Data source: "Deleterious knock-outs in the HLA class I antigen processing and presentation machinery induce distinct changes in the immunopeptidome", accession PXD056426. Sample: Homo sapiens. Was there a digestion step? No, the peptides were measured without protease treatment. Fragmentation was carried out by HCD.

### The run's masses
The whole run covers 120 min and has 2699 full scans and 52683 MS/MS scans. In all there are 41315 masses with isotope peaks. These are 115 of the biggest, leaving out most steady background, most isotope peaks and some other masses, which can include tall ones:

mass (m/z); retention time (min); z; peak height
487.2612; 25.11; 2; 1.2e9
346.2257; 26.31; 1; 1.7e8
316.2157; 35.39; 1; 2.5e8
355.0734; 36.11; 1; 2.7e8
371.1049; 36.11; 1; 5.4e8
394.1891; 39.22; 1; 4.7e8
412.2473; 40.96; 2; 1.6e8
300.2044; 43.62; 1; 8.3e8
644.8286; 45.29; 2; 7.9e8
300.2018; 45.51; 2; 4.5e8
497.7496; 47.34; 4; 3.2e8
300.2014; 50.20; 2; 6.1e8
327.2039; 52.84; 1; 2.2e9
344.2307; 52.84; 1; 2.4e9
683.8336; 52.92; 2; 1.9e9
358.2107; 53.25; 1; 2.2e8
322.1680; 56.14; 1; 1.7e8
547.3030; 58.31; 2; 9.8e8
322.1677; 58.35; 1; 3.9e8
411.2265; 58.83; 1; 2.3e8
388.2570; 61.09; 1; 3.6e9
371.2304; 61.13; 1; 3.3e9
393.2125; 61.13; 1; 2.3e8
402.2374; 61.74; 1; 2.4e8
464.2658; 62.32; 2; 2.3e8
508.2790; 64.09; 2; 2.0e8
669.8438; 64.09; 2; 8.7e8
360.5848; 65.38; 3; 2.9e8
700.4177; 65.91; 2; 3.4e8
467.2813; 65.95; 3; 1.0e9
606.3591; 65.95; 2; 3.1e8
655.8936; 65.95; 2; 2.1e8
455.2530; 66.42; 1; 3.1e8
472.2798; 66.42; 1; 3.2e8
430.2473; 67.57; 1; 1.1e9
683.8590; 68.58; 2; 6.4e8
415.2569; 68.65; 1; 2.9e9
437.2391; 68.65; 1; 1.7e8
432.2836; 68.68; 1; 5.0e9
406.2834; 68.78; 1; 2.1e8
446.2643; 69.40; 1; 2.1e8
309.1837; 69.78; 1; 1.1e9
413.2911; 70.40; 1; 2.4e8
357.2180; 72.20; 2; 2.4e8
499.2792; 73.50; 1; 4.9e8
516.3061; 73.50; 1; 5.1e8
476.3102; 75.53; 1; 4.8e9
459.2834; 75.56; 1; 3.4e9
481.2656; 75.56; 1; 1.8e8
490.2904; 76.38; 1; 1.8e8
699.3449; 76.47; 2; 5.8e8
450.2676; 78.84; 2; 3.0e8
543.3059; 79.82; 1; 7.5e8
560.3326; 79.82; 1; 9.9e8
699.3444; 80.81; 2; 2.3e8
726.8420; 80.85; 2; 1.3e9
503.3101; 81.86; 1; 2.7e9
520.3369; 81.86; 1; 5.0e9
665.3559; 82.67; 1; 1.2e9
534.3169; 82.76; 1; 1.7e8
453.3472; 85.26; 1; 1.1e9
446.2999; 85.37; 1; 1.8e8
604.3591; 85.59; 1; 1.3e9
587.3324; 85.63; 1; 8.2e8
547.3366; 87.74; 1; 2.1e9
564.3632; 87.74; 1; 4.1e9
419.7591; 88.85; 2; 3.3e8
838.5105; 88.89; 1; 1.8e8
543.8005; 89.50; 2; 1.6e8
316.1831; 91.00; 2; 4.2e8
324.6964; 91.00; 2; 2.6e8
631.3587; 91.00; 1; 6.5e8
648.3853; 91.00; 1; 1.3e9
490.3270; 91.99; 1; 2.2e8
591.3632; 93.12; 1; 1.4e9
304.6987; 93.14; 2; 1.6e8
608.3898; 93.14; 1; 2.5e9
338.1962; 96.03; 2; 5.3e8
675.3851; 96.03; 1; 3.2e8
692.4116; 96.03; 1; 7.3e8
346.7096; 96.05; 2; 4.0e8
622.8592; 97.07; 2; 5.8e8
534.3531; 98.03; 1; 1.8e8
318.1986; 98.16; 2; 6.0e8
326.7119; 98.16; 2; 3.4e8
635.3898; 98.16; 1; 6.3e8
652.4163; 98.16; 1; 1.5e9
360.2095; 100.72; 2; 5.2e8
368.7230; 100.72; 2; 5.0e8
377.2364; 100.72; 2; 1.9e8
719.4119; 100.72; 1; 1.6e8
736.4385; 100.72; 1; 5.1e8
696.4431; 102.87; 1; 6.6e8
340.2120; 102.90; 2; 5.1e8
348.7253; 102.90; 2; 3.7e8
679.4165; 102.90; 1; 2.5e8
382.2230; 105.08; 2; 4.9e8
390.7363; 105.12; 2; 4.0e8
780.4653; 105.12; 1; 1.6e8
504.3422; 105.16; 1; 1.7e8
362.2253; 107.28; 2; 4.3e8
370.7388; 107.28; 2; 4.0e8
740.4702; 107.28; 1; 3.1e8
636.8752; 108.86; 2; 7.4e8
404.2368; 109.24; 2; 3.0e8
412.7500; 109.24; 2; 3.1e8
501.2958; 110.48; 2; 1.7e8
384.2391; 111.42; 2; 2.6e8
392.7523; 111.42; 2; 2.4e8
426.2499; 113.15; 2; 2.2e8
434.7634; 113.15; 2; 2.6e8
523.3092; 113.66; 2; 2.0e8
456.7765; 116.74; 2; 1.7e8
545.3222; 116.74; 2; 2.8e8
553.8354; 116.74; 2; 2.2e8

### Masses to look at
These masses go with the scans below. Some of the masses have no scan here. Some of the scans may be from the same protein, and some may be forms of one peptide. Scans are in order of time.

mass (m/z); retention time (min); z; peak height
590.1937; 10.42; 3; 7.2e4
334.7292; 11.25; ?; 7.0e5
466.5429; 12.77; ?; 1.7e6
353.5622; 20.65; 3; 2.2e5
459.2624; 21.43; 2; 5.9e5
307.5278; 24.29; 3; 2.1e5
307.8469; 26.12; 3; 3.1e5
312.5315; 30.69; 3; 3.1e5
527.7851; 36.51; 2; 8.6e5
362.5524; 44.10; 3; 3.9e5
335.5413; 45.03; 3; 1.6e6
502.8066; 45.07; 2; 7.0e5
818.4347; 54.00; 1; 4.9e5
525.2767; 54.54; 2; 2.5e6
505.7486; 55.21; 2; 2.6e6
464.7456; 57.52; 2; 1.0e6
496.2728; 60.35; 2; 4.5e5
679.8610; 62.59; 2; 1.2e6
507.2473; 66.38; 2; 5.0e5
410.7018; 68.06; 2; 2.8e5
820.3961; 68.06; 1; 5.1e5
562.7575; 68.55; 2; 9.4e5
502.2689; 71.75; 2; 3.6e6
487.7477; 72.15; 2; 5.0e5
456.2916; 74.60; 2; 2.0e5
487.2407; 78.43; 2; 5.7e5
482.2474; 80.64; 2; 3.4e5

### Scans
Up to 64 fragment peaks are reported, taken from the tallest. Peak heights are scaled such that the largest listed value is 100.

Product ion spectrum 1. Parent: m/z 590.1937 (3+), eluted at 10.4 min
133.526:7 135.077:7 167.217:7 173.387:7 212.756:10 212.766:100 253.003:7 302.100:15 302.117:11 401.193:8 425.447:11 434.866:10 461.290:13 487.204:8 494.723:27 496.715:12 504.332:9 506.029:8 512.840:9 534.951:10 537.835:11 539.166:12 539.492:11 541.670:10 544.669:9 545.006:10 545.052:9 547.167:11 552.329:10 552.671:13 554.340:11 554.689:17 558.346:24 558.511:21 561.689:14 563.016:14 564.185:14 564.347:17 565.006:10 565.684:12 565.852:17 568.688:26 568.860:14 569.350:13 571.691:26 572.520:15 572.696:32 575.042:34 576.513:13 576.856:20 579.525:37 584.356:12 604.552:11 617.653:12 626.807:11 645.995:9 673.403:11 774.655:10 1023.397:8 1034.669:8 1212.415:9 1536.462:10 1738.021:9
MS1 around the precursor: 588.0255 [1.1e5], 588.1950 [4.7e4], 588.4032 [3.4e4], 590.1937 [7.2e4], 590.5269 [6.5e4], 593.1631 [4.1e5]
Interpreted peaks: none
Best hit: no peptide assigned

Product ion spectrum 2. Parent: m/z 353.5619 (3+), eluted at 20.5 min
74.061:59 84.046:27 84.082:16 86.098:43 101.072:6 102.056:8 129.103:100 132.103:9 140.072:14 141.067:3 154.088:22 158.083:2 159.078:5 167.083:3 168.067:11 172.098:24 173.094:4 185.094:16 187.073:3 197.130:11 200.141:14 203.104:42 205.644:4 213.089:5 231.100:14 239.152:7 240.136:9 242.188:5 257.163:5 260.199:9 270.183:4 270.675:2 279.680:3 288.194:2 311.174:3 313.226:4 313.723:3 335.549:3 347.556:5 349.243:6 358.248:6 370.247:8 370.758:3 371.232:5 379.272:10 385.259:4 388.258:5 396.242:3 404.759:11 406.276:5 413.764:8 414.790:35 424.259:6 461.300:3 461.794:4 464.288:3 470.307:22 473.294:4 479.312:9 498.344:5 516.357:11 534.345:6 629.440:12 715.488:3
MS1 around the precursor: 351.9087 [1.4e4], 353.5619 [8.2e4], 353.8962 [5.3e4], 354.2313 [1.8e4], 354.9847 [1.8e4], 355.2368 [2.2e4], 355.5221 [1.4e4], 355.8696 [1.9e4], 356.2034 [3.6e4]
Interpreted peaks:
74.061: a1+
84.046: imm(E-H2O)
84.082: imm(K-NH3)
86.098: imm(L/I)
101.072: imm(Q)
102.056: imm(E)
132.103: y1+
200.141: int(AK)
203.104: a2+
213.089: b2-H2O+
231.100: b2+
242.188: y2-H2O+
257.163: int(KQ)
260.199: y2+
313.226: int(AKI)
347.556: precursor-H2O+++
370.247: y3-H2O+
370.758: y6-NH3++
371.232: y3-NH3+
379.272: y6++
385.259: int(KQK)
388.258: y3+
406.276: y7-NH3++
414.790: y7++
464.288: b8++
470.307: y8-H2O++
479.312: y8++
498.344: y4-H2O+
516.357: y4+
629.440: y5+
Best hit: TEAKIKQKL
Confidence: 0.99
From: Structural maintenance of chromosomes protein 1A (SMC1A, Q14683)

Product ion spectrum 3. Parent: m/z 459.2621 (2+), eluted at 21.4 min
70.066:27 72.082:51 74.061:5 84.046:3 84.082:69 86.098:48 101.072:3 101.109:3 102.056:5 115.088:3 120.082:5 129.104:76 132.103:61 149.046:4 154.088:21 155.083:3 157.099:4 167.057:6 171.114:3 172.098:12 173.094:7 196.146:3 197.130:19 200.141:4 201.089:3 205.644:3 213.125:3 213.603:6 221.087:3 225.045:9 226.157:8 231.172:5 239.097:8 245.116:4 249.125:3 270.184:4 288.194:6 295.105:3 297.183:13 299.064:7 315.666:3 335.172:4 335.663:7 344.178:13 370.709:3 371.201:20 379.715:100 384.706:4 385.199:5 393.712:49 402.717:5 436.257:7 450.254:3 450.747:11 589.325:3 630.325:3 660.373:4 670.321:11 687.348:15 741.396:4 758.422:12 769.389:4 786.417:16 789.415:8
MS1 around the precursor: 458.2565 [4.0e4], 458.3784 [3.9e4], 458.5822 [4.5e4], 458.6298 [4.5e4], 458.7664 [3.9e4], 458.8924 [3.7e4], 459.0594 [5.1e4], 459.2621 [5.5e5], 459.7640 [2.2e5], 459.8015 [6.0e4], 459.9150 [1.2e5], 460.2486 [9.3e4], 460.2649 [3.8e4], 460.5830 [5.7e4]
Interpreted peaks:
72.082: imm(V)
84.046: imm(E-H2O)
84.082: imm(K-NH3)
86.098: imm(L/I)
101.109: a1+
102.056: imm(E)
132.103: y1+
231.172: y2+
270.184: y3-H2O+
288.194: y3+
315.666: b5++
335.172: b6-H2O++
335.663: b6-NH3++
344.178: b6++
384.706: b7-H2O++
385.199: b7-NH3++
393.712: b7++
450.254: precursor-H2O++
450.747: precursor-NH3++
630.325: b5+
660.373: y6+
670.321: b6-NH3+
687.348: b6+
758.422: a7+
769.389: b7-NH3+
786.417: b7+
789.415: y7+
Best hit: KERESGVL
Confidence: 0.99
From: Non-structural maintenance of chromosomes element 1 homolog (NSMCE1, Q8WV22)

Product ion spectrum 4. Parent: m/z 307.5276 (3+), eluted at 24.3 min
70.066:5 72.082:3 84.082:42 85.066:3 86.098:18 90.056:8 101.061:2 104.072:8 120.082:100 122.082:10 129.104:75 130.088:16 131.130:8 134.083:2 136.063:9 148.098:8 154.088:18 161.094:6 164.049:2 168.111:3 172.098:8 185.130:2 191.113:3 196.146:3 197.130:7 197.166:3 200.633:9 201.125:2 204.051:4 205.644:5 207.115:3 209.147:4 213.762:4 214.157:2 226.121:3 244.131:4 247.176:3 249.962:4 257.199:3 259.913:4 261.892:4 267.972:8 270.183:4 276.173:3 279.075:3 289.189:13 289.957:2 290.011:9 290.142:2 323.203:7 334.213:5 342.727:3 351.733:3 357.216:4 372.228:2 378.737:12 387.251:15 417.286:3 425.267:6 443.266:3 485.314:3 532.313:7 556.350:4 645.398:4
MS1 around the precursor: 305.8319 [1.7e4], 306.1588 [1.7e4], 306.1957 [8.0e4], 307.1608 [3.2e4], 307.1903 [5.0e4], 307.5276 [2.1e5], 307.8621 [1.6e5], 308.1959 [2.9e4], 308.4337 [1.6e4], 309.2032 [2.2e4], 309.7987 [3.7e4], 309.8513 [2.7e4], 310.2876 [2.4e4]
Interpreted peaks:
84.082: imm(K-NH3)
86.098: imm(L/I)
90.056: y1+
120.082: imm(F)
200.633: y4-NH3++
201.125: y2-NH3+
209.147: y4++
244.131: b4-NH3++
276.173: b2+
289.189: y3+
323.203: y6++
357.216: int(LDK)
372.228: b3-NH3+
417.286: y4+
443.266: int(DKAK)
532.313: y5+
645.398: y6+
Best hit: KFLDKAKA
Confidence: 0.99
From: Nucleolar GTP-binding protein 2 (GNL2, Q13823)

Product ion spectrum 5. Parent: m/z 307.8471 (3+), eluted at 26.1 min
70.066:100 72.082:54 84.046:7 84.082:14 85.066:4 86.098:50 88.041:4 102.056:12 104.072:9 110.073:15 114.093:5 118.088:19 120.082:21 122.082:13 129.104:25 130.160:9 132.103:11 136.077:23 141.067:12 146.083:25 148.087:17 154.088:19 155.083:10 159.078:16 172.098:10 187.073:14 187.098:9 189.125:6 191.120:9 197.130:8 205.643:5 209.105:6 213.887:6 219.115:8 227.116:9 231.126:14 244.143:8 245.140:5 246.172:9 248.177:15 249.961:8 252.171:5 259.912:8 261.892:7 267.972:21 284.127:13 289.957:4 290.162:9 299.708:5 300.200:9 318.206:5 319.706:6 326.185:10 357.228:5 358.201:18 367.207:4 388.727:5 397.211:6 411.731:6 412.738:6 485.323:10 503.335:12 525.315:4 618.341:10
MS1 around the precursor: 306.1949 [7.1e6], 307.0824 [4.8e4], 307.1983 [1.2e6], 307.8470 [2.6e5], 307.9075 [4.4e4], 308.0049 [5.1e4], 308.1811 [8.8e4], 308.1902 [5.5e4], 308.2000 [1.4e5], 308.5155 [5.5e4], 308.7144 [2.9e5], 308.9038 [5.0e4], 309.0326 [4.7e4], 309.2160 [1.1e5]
Interpreted peaks:
70.066: imm(P)
72.082: imm(V)
84.046: imm(E-H2O)
84.082: imm(K-NH3)
86.098: imm(L/I)
102.056: imm(E)
110.073: imm(H)
118.088: y1+
155.083: b2+
189.125: y2+
284.127: b3+
290.162: b6-NH3++
319.706: y6++
326.185: y3+
358.201: b7-H2O++
367.207: b7++
397.211: b4+
412.738: y8++
525.315: y5+
Best hit: PGELAKHAV
Confidence: 0.99
From: Histone H2B type 1-C/E/F/G/I (H2BC4, P62807) (or a close relative)

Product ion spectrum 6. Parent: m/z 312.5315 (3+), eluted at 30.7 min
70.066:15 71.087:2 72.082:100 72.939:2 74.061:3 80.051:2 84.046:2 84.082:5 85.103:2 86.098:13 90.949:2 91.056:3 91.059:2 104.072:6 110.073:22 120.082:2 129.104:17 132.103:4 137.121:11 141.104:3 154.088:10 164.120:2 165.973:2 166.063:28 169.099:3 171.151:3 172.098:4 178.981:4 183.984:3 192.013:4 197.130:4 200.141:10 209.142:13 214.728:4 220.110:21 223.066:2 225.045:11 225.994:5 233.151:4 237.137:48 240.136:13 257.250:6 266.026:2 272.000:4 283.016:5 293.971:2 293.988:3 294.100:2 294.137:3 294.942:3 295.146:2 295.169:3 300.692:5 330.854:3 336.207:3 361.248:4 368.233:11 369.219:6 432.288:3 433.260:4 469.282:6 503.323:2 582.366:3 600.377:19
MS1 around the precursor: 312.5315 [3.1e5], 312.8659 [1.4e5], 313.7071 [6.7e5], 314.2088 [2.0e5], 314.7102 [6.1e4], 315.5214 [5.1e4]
Interpreted peaks:
70.066: imm(P)
72.082: imm(V)
74.061: imm(T)
84.082: imm(K-NH3)
86.098: imm(L/I)
110.073: imm(H)
132.103: y1+
171.151: a2+
233.151: y2+
240.136: int(PAA)
300.692: y6++
336.207: b3+
361.248: y3+
368.233: int(PAAK)
369.219: y7++
432.288: y4+
433.260: b4+
469.282: int(PAAKT)
503.323: y5+
582.366: y6-H2O+
600.377: y6+
Best hit: VVHPAAKTL
Confidence: 0.99
From: T-complex protein 1 subunit eta (CCT7, Q99832)

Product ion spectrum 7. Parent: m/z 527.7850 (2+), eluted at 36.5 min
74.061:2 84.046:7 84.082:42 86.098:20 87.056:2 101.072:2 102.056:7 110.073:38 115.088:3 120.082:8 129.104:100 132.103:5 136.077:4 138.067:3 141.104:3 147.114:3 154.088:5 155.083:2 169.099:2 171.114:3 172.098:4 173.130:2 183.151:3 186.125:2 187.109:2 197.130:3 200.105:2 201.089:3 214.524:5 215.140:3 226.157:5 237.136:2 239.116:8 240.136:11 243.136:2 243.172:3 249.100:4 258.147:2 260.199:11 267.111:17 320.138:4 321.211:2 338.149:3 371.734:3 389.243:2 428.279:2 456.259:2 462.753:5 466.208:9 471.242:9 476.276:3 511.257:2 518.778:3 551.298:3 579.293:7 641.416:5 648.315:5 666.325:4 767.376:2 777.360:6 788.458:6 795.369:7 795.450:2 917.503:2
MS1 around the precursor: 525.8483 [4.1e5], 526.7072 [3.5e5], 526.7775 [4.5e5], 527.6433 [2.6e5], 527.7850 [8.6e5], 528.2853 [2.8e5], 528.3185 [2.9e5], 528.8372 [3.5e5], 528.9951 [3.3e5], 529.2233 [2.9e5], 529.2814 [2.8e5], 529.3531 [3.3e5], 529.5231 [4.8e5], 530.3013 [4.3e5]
Interpreted peaks:
84.046: imm(E-H2O)
84.082: imm(K-NH3)
86.098: imm(L/I)
101.072: imm(Q)
102.056: imm(E)
110.073: imm(H)
132.103: y1+
239.116: a2+
243.172: y2-NH3+
249.100: b2-H2O+
260.199: y2+
267.111: b2+
320.138: b3-H2O+
338.149: b3+
389.243: y3+
466.208: b4+
476.276: y4+
518.778: precursor-H2O++
551.298: a5+
579.293: b5+
648.315: b6-H2O+
666.325: b6+
767.376: a7+
777.360: b7-H2O+
788.458: y7+
795.369: b7+
917.503: y8+
Best hit: HEAQLSEKI
Confidence: 0.99
From: Nuclear pore complex protein Nup155 (NUP155, O75694)

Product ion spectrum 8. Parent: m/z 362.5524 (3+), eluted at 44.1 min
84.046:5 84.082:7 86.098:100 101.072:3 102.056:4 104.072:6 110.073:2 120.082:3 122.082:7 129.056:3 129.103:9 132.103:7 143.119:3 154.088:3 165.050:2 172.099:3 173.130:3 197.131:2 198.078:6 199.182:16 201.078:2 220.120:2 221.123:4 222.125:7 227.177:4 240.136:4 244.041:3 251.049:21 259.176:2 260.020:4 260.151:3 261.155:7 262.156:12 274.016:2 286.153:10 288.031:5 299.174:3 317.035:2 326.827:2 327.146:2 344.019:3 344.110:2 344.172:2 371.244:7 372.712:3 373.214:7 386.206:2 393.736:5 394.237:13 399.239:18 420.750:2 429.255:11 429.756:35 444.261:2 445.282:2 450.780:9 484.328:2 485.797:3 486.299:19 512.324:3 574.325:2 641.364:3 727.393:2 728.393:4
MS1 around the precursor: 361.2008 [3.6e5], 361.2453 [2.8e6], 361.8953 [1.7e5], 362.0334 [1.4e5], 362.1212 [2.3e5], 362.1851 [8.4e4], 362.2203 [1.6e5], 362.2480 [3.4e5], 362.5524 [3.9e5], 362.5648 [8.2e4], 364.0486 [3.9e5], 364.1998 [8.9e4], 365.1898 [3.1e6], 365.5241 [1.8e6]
Interpreted peaks:
84.046: imm(E-H2O)
84.082: imm(K-NH3)
86.098: imm(L/I)
101.072: imm(Q)
102.056: imm(E)
132.103: y1+
286.153: b2+
299.174: y3-H2O+
371.244: a3+
386.206: int(EKQ)
399.239: b3+
445.282: y4+
484.328: a4+
512.324: b4+
574.325: y5+
641.364: b5+
Best hit: RELLEKQGI
Confidence: 0.99
From: Kinesin-like protein KIF1A (KIF1A, Q12756) (or a close relative)

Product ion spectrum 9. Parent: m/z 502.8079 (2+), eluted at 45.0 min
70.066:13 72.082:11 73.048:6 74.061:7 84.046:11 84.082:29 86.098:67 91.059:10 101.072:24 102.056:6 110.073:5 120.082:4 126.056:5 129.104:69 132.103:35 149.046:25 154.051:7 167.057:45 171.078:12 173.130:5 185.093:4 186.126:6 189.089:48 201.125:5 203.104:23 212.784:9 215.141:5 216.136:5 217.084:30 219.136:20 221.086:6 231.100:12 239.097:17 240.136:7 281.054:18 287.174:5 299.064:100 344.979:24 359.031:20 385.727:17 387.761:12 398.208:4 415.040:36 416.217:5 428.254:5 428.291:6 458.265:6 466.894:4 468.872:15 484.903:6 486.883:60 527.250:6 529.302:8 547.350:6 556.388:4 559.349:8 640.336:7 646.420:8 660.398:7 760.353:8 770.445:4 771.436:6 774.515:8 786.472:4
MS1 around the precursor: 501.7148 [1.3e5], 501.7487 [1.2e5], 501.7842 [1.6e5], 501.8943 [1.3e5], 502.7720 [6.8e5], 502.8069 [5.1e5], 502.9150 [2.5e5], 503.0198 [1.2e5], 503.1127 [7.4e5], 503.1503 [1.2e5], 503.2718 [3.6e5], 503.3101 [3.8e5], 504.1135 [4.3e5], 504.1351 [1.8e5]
Interpreted peaks:
72.082: imm(V)
74.061: a1+
84.046: imm(E-H2O)
84.082: imm(K-NH3)
86.098: imm(L/I)
102.056: imm(E)
132.103: y1+
201.125: y2-H2O+
203.104: a2+
219.136: y2+
231.100: b2+
387.761: y7++
428.254: b8-H2O++
428.291: int(VSKI)
458.265: b4+
547.350: y5+
646.420: y6+
774.515: y7+
786.472: b7+
Best hit: TEKVSKISL
Confidence: 0.99
From: Kinesin-like protein KIF1A (KIF1A, Q12756) (or a close relative)

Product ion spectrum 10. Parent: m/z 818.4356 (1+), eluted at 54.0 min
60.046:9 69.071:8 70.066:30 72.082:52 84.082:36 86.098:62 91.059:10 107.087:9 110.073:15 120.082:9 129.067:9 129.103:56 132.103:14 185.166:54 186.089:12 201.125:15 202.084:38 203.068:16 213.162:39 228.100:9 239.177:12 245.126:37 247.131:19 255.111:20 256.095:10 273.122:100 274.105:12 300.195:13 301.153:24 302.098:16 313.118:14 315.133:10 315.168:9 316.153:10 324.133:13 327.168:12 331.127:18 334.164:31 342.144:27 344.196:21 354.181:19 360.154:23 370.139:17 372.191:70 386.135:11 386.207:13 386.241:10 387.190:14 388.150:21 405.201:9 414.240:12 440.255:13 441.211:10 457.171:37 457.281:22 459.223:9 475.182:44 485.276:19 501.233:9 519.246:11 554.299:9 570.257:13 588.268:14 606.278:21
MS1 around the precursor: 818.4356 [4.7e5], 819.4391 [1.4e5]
Interpreted peaks:
60.046: imm(S)
72.082: imm(V)
86.098: imm(L/I)
132.103: y1+
185.166: a2+
186.089: int(GGA)
202.084: int(SGG)
213.162: b2+
247.131: y2+
256.095: int(ASD-H2O)
273.122: int(SGGA)
274.105: int(ASD)
300.195: b3+
315.168: int(ISGG)
316.153: y3-H2O+
331.127: int(GASD)
334.164: y3+
386.241: a5+
387.190: y4-H2O+
405.201: y4+
414.240: b5+
457.281: a6+
485.276: b6+
501.233: y6-H2O+
519.246: y6+
554.299: b7-H2O+
588.268: y7-H2O+
606.278: y7+
Best hit: VISGGASDL
Confidence: 0.99
From: Structural maintenance of chromosomes protein 1A (SMC1A, Q14683)

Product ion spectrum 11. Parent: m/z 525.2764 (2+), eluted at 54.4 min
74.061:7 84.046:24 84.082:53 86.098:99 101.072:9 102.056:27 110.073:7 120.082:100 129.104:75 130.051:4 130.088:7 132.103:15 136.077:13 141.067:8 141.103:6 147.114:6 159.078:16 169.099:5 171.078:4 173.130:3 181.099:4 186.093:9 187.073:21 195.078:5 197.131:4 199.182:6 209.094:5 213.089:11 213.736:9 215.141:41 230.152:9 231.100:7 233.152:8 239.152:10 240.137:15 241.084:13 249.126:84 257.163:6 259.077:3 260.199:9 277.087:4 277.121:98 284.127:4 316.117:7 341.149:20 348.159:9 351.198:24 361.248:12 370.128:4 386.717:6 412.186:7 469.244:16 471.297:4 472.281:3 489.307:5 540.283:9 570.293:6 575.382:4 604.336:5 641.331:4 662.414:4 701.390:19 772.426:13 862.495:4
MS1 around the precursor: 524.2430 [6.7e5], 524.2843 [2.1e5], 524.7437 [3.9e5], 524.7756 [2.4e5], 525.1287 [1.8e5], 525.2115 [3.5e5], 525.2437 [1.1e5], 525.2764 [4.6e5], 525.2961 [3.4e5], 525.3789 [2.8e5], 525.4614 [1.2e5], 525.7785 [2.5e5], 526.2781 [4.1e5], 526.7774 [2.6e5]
Interpreted peaks:
74.061: imm(T)
84.046: imm(E-H2O)
84.082: imm(K-NH3)
86.098: imm(L/I)
102.056: a1+
132.103: y1+
231.100: a2+
241.084: b2-H2O+
260.199: y2+
361.248: y3+
370.128: b3-H2O+
575.382: y5+
662.414: y6+
Best hit: EEESTLTKL
Confidence: 0.99
From: Hypoxia up-regulated protein 1 (HYOU1, Q9Y4L1)

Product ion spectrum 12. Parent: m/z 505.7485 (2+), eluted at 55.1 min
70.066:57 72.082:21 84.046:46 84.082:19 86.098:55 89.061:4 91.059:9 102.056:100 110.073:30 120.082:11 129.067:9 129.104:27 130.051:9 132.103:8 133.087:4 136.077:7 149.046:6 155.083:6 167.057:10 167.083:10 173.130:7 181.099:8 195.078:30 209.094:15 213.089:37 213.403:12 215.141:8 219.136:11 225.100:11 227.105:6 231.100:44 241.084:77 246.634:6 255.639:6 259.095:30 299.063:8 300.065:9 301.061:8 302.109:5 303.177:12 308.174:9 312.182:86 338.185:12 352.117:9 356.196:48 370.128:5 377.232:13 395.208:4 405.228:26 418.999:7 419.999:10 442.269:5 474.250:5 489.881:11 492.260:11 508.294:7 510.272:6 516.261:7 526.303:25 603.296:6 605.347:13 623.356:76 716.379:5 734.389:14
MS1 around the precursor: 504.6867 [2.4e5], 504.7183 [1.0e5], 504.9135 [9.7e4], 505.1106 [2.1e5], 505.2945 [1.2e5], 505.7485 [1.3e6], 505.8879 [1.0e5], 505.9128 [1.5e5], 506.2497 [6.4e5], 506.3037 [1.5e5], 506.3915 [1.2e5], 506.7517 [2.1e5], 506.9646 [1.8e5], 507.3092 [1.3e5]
Interpreted peaks:
70.066: imm(P)
84.046: imm(E-H2O)
86.098: imm(L/I)
102.056: a1+
110.073: imm(H)
132.103: y1+
155.083: int(PG)
209.094: int(EP-H2O)
219.136: y2+
225.100: int(HS)
227.105: int(EP)
231.100: a2+
241.084: b2-H2O+
259.095: b2+
303.177: y6-H2O++
308.174: int(GIH)
312.182: y6++
338.185: y3-H2O+
356.196: y3+
370.128: b3-H2O+
395.208: int(GIHS)
405.228: int(PGIH)
492.260: int(PGIHS)
508.294: y5-H2O+
526.303: y5+
605.347: y6-H2O+
623.356: y6+
734.389: y7-H2O+
Best hit: EEEPGIHSL
Confidence: 0.99
From: Hypoxia up-regulated protein 1 (HYOU1, Q9Y4L1)

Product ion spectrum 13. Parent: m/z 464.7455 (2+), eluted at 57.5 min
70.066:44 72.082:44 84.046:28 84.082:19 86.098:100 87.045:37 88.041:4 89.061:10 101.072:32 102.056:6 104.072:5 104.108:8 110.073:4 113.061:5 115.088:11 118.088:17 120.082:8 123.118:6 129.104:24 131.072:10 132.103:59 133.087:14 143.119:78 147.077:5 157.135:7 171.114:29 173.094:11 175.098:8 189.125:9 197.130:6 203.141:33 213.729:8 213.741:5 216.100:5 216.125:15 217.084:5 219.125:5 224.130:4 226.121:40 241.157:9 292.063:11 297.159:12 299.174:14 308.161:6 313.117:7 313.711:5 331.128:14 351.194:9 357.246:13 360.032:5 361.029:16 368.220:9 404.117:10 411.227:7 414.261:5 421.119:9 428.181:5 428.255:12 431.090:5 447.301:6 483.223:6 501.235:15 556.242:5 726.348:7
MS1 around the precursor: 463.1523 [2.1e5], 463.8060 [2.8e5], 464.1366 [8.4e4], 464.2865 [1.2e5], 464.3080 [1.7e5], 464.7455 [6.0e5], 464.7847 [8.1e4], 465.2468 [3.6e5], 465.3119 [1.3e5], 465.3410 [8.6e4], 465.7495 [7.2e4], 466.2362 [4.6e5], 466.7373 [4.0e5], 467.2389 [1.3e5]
Interpreted peaks:
70.066: imm(P)
84.046: imm(Q-NH3)
86.098: imm(L/I)
88.041: imm(D)
101.072: imm(Q)
132.103: y1+
143.119: a2+
171.114: b2+
203.141: y2+
216.100: int(QS)
226.121: int(PQ)
297.159: int(PQA)
299.174: b3+
313.117: int(QSD-H2O)
331.128: int(QSD)
411.227: y4-NH3+
428.181: int(QSDP)
428.255: y4+
483.223: b5-H2O+
501.235: b5+
726.348: b7+
Best hit: GIQSDPQAL
Confidence: 0.99
From: Tubulin-specific chaperone D (TBCD, Q9BTW9)

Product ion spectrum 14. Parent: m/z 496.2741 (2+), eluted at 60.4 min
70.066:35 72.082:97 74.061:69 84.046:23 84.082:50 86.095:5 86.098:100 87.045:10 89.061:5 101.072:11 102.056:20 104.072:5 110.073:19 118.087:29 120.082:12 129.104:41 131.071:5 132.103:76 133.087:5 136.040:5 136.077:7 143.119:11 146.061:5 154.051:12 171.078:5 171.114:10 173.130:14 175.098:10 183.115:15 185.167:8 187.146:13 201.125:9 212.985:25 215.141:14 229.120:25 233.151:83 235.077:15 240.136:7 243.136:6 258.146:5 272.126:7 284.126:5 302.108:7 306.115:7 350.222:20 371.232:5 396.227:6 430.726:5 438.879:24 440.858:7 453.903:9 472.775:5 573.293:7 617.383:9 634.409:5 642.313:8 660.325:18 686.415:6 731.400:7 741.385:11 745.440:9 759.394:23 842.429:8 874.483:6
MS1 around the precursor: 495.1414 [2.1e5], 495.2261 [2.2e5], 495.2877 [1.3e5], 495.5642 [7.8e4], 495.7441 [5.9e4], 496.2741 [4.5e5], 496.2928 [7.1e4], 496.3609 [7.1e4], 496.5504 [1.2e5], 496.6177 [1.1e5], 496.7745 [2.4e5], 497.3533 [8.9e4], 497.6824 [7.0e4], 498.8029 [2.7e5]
Interpreted peaks:
72.082: imm(V)
74.061: imm(T)
84.046: imm(E-H2O)
84.082: imm(K-NH3)
86.098: imm(L/I)
102.056: imm(E)
132.103: y1+
173.130: int(LS-CO)
183.115: int(LS-H2O)
201.125: int(LS)
215.141: y2-H2O+
233.151: y2+
240.136: b2-H2O+
243.136: int(EL)
258.146: b2+
371.232: b3+
430.726: b8++
573.293: b5+
642.313: b6-H2O+
660.325: b6+
731.400: a7+
741.385: b7-H2O+
759.394: b7+
842.429: b8-H2O+
Best hit: KELSDSVTL
Confidence: 0.99
From: Nuclear pore complex protein Nup155 (NUP155, O75694)

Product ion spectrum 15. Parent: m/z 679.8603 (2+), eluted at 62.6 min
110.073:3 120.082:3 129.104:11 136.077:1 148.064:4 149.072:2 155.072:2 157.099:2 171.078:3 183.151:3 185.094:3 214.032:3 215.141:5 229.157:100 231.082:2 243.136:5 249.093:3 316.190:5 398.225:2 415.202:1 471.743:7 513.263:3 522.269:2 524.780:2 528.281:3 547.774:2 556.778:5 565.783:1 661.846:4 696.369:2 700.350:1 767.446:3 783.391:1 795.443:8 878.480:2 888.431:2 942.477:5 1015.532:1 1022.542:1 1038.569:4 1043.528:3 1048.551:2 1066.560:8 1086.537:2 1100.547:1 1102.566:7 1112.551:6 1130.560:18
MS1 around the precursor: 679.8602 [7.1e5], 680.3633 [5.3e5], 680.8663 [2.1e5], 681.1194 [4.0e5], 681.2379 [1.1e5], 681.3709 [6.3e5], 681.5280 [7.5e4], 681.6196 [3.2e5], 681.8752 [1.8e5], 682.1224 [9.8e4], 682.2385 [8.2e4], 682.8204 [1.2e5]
Interpreted peaks:
157.099: int(SP-CO)
185.094: int(SP)
215.141: a2+
229.157: y2+
231.082: int(M[Oxidation]T-H2O)
243.136: b2+
249.093: int(M[Oxidation]T)
316.190: y3+
398.225: b7++
415.202: int(EER)
471.743: b8++
513.263: b9-H2O++
522.269: b9++
528.281: b4+
556.778: b10-H2O++
565.783: b10++
696.369: b6+
767.446: a7+
795.443: b7+
878.480: b8-CH4SO+
942.477: b8+
1015.532: a9+
1043.528: b9+
1066.560: b10-CH4SO+
1102.566: a10+
1112.551: b10-H2O+
1130.560: b10+
Best hit: LEERPAVM[Oxidation]TSPL
Confidence: 0.99
From: Fibroblast growth factor receptor 1 (FGFR1, P11362)

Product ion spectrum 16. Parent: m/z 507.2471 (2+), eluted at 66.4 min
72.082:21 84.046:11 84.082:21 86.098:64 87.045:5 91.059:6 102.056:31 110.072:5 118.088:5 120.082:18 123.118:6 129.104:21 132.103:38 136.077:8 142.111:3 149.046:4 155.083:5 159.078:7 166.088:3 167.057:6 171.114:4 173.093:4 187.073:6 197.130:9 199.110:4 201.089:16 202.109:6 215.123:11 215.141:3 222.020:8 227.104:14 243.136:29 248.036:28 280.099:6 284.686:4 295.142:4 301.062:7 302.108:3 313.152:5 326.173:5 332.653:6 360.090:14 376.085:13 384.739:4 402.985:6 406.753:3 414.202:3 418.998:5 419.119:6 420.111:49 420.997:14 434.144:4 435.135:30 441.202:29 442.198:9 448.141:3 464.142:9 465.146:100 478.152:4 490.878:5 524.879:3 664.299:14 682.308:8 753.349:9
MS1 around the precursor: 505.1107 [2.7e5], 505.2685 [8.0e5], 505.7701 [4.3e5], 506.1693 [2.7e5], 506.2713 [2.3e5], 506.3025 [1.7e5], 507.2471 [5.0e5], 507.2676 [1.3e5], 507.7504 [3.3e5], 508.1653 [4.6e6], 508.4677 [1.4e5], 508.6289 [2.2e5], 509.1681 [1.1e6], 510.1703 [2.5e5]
Interpreted peaks:
72.082: imm(V)
84.046: imm(E-H2O)
86.098: imm(L/I)
102.056: imm(E)
132.103: y1+
199.110: a2+
227.104: b2+
243.136: y2-H2O+
313.152: int(PGSA)
326.173: b3+
441.202: b4+
442.198: int(PGSAE)
664.299: b7-H2O+
682.308: b7+
753.349: b8+
Best hit: PEVDPGSAEL
Confidence: 0.99
From: Fatty acid synthase (FASN, P49327)

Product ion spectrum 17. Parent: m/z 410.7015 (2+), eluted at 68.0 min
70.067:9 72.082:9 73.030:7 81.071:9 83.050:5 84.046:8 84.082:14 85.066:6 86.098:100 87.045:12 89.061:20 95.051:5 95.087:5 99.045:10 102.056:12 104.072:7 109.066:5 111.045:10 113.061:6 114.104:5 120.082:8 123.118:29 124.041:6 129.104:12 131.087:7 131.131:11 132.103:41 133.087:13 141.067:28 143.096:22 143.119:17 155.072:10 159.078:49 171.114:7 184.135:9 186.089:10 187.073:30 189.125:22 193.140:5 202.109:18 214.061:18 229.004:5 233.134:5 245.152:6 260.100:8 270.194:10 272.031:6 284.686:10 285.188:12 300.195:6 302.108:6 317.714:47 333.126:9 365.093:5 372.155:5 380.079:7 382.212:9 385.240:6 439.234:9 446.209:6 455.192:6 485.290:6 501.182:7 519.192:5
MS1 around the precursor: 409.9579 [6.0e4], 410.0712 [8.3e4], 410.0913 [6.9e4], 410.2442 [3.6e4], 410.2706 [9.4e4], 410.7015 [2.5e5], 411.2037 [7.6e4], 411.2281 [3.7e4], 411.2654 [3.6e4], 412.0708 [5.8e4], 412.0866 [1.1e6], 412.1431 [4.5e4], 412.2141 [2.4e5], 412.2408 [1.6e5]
Interpreted peaks:
84.046: imm(E-H2O)
86.098: imm(L/I)
102.056: imm(E)
132.103: y1+
159.078: a2+
171.114: y2-H2O+
186.089: int(GGA)
187.073: b2+
189.125: y2+
333.126: int(GGAM[Oxidation])
372.155: b5+
455.192: b6-CH4SO+
501.182: b6-H2O+
519.192: b6+
Best hit: GEGGAM[Oxidation]LGL
Confidence: 0.99
From: 26S proteasome non-ATPase regulatory subunit 4 (PSMD4, P55036)

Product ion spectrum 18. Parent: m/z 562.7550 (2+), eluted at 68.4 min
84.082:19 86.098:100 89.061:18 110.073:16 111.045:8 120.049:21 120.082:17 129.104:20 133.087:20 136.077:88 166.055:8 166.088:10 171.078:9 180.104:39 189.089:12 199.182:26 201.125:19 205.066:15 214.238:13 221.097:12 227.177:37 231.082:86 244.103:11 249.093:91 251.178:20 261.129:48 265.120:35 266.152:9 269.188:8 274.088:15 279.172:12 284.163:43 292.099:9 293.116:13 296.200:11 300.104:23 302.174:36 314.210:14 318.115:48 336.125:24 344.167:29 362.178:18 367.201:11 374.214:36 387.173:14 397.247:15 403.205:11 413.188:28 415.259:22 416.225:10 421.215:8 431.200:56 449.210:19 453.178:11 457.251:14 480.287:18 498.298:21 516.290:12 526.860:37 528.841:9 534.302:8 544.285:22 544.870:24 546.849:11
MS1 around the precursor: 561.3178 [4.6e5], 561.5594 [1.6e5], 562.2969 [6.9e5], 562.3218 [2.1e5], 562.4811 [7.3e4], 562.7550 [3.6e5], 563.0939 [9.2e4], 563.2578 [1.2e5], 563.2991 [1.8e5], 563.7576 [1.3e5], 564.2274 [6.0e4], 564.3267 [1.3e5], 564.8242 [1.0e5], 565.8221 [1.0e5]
Interpreted peaks:
86.098: imm(L/I)
110.073: imm(H)
120.082: imm(F)
136.077: imm(Y)
166.088: y1+
265.120: a2+
293.116: b2+
Best hit: YEEDAHITF
Confidence: 0.65
Could also be: SLLTDGSWDM (confidence 0.10)
From: E3 SUMO-protein ligase RanBP2 (RANBP2, P49792) (or a close relative), if the peptide is right

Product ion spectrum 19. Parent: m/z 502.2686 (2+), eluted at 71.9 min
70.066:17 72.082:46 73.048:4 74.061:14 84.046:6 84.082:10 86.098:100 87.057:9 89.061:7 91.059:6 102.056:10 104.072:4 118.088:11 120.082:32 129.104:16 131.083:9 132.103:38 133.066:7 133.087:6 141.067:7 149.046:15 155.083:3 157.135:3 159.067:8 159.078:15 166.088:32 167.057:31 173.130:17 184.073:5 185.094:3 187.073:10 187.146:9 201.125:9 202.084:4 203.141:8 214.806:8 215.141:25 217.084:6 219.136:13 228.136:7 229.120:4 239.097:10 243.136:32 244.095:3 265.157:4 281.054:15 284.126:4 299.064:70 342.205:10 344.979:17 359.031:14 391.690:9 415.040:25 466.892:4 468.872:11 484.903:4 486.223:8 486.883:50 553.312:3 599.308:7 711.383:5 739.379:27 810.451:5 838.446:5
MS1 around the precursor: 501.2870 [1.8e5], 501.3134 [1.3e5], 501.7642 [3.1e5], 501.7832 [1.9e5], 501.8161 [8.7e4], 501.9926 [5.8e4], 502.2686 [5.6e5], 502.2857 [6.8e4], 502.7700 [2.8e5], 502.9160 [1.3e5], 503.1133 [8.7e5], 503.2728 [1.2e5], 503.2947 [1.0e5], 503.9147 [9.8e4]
Interpreted peaks:
70.066: imm(P)
72.082: imm(V)
84.046: imm(E-H2O)
86.098: imm(L/I)
102.056: imm(E)
120.082: imm(F)
159.078: a2+
166.088: y1+
187.073: b2+
244.095: b3+
265.157: y2+
342.205: int(LEV)
711.383: a7+
739.379: b7+
810.451: a8+
838.446: b8+
Best hit: GEGRPLEVF
Confidence: 0.98
From: Unconventional myosin-X (MYO10, Q9HD67)

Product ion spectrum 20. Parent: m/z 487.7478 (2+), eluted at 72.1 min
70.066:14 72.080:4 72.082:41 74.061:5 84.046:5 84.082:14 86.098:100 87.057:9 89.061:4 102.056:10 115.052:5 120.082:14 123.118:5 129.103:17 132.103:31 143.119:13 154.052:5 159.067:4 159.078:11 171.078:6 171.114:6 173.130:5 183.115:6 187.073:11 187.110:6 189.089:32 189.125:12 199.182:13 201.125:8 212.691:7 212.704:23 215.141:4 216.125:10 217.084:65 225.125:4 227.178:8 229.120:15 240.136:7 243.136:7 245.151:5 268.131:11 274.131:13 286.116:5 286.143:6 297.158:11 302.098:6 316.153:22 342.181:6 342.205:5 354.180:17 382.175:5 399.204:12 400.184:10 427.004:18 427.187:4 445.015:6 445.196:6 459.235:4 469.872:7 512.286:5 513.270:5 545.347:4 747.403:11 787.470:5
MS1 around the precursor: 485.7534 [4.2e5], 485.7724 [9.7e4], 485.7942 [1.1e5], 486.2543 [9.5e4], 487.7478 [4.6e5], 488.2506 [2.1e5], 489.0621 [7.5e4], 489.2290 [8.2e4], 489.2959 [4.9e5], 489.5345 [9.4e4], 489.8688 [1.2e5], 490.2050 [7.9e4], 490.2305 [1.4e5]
Interpreted peaks:
72.080: imm(V)
84.046: imm(E-H2O)
86.098: imm(L/I)
87.057: imm(N)
102.056: imm(E)
132.103: y1+
171.114: y2-H2O+
189.089: a2+
189.125: y2+
217.084: b2+
286.116: int(GGNG)
286.143: y3-NH3+
316.153: b3+
342.181: y4-H2O+
342.205: int(VEL)
400.184: y5-NH3+
427.187: b4-H2O+
445.196: b4+
513.270: y6-NH3+
Best hit: SEVELGGNGL
Confidence: 0.99
From: Microtubule cross-linking factor 2 (MTCL2, O94964)

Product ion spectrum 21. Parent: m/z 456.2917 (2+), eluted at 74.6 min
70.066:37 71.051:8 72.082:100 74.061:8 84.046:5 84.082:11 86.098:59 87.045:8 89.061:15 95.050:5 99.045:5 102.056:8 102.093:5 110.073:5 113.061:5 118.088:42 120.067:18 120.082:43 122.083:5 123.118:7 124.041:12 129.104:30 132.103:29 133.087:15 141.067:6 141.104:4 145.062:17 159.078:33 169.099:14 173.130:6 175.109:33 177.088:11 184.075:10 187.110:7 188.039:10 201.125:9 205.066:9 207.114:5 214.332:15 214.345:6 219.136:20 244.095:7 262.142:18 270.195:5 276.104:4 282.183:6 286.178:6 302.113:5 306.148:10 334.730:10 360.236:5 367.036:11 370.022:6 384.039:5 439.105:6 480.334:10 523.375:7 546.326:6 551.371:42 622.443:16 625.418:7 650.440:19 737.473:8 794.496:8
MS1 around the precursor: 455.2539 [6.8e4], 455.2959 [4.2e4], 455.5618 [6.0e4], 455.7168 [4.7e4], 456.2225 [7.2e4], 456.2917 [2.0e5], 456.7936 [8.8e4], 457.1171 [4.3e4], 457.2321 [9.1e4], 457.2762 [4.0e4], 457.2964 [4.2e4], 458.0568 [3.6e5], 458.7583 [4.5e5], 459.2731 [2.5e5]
Interpreted peaks:
70.066: imm(P)
72.082: imm(V)
86.098: imm(L/I)
118.088: y1+
145.062: int(SG)
169.099: int(VS-H2O)
175.109: y2+
187.110: int(VS)
262.142: y3+
270.195: b2+
282.183: int(PIA)
360.236: b7-H2O++
480.334: b4+
523.375: a5+
551.371: b5+
622.443: a6+
650.440: b6+
737.473: b7+
794.496: b8+
Best hit: RIPIAVSGV
Confidence: 0.99
From: Stalled ribosome sensor GCN1 (GCN1, Q92616)

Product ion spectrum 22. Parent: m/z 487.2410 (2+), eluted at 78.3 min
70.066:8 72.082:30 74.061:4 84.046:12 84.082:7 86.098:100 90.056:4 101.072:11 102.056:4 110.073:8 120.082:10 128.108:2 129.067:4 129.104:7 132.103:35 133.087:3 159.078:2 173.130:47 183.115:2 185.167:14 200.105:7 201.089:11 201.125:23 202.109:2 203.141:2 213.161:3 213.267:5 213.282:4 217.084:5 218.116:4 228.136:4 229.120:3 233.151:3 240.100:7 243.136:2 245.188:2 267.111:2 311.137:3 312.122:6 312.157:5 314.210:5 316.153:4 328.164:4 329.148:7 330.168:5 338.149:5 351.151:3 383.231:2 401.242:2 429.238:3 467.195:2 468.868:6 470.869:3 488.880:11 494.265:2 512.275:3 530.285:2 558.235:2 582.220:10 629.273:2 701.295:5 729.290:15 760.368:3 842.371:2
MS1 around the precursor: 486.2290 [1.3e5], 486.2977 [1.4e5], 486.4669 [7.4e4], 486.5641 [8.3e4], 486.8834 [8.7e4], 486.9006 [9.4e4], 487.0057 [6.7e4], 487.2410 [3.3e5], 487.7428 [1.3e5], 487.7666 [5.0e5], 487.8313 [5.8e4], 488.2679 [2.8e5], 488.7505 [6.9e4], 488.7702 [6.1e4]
Interpreted peaks:
84.046: imm(E-H2O)
86.098: imm(L/I)
102.056: imm(E)
110.073: imm(H)
120.082: imm(F)
132.103: y1+
201.089: b2+
245.188: y2+
338.149: b3+
467.195: b4+
582.220: b5+
701.295: a6+
729.290: b6+
842.371: b7+
Best hit: AEHEDFLL
Confidence: 0.99
From: E3 ubiquitin-protein ligase RNF216 (RNF216, Q9NWF9)

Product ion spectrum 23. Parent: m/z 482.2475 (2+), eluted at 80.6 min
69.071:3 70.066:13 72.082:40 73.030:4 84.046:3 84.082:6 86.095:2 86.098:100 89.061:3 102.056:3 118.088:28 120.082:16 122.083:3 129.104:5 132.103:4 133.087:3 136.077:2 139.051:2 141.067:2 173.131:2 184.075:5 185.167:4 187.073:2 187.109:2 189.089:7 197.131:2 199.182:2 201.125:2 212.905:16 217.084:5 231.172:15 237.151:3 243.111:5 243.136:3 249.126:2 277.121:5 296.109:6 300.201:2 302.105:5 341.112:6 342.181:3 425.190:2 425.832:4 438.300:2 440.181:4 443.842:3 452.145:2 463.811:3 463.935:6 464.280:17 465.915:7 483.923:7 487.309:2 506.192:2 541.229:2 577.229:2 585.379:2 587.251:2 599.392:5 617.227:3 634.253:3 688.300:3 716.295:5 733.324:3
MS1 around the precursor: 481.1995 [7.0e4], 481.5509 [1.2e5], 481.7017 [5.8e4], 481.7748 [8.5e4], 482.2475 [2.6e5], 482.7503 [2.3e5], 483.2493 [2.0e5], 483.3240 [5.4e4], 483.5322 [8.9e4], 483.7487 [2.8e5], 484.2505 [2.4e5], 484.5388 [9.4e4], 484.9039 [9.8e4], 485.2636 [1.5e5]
Interpreted peaks:
72.082: imm(V)
84.046: imm(E-H2O)
86.095: imm(L/I)
102.056: imm(E)
118.088: y1+
120.082: imm(F)
231.172: y2+
243.111: int(NAG)
249.126: a2+
277.121: b2+
342.181: int(NAGV)
506.192: b4+
577.229: b5+
617.227: b6-NH3+
634.253: b6+
716.295: b7-NH3+
733.324: b7+
Best hit: FEDNAGVIV
Confidence: 0.99
From: Large ribosomal subunit protein uL14 (RPL23, P62829)

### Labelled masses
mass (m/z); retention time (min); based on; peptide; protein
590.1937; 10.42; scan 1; no label; -
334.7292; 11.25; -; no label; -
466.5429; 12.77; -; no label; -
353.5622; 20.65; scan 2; TEAKIKQKL; SMC1A
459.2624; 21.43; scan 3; KERESGVL; NSMCE1
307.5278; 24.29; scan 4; KFLDKAKA; GNL2
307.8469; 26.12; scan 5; PGELAKHAV; H2BC4 (or a close relative)
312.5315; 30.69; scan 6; VVHPAAKTL; CCT7
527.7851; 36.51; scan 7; HEAQLSEKI; NUP155
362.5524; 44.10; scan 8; RELLEKQGI; KIF1A (or a close relative)
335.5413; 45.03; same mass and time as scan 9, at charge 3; TEKVSKISL; KIF1A (or a close relative)
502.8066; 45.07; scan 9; TEKVSKISL; KIF1A (or a close relative)
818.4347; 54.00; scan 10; VISGGASDL; SMC1A
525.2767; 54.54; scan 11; EEESTLTKL; HYOU1
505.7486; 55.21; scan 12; EEEPGIHSL; HYOU1
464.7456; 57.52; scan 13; GIQSDPQAL; TBCD
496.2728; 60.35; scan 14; KELSDSVTL; NUP155
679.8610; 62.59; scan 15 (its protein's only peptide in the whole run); LEERPAVM[Oxidation]TSPL; FGFR1 (rests on one peptide)
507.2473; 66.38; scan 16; PEVDPGSAEL; FASN
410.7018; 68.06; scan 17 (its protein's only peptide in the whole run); GEGGAM[Oxidation]LGL; PSMD4 (rests on one peptide)
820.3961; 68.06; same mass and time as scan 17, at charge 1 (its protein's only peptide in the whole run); GEGGAM[Oxidation]LGL; PSMD4 (rests on one peptide)
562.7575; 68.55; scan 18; YEEDAHITF (uncertain); RANBP2 (or a close relative), if the peptide is right
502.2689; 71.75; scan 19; GEGRPLEVF; MYO10
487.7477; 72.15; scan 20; SEVELGGNGL; MTCL2
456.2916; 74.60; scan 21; RIPIAVSGV; GCN1
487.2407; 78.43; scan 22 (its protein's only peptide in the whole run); AEHEDFLL; RNF216 (rests on one peptide)
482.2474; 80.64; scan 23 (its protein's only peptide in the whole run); FEDNAGVIV; RPL23 (rests on one peptide)

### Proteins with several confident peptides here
- Scans 2 and 10: 2 peptides of Structural maintenance of chromosomes protein 1A (SMC1A, Q14683). These scans cover residues 417-425 and 651-659 of its 1233 residues.
- Scans 7 and 14: 2 peptides of Nuclear pore complex protein Nup155 (NUP155, O75694). These scans cover residues 768-776 and 1227-1235 of its 1391 residues.
- Scans 8 and 9: 2 peptides of Kinesin-like protein KIF1A (KIF1A, Q12756). These scans cover residues 238-246 and 624-632 of its 1690 residues. Each could also come from a close relative.
- Scans 11 and 12: 2 peptides of Hypoxia up-regulated protein 1 (HYOU1, Q9Y4L1). These scans cover residues 454-462 and 569-577 of its 999 residues.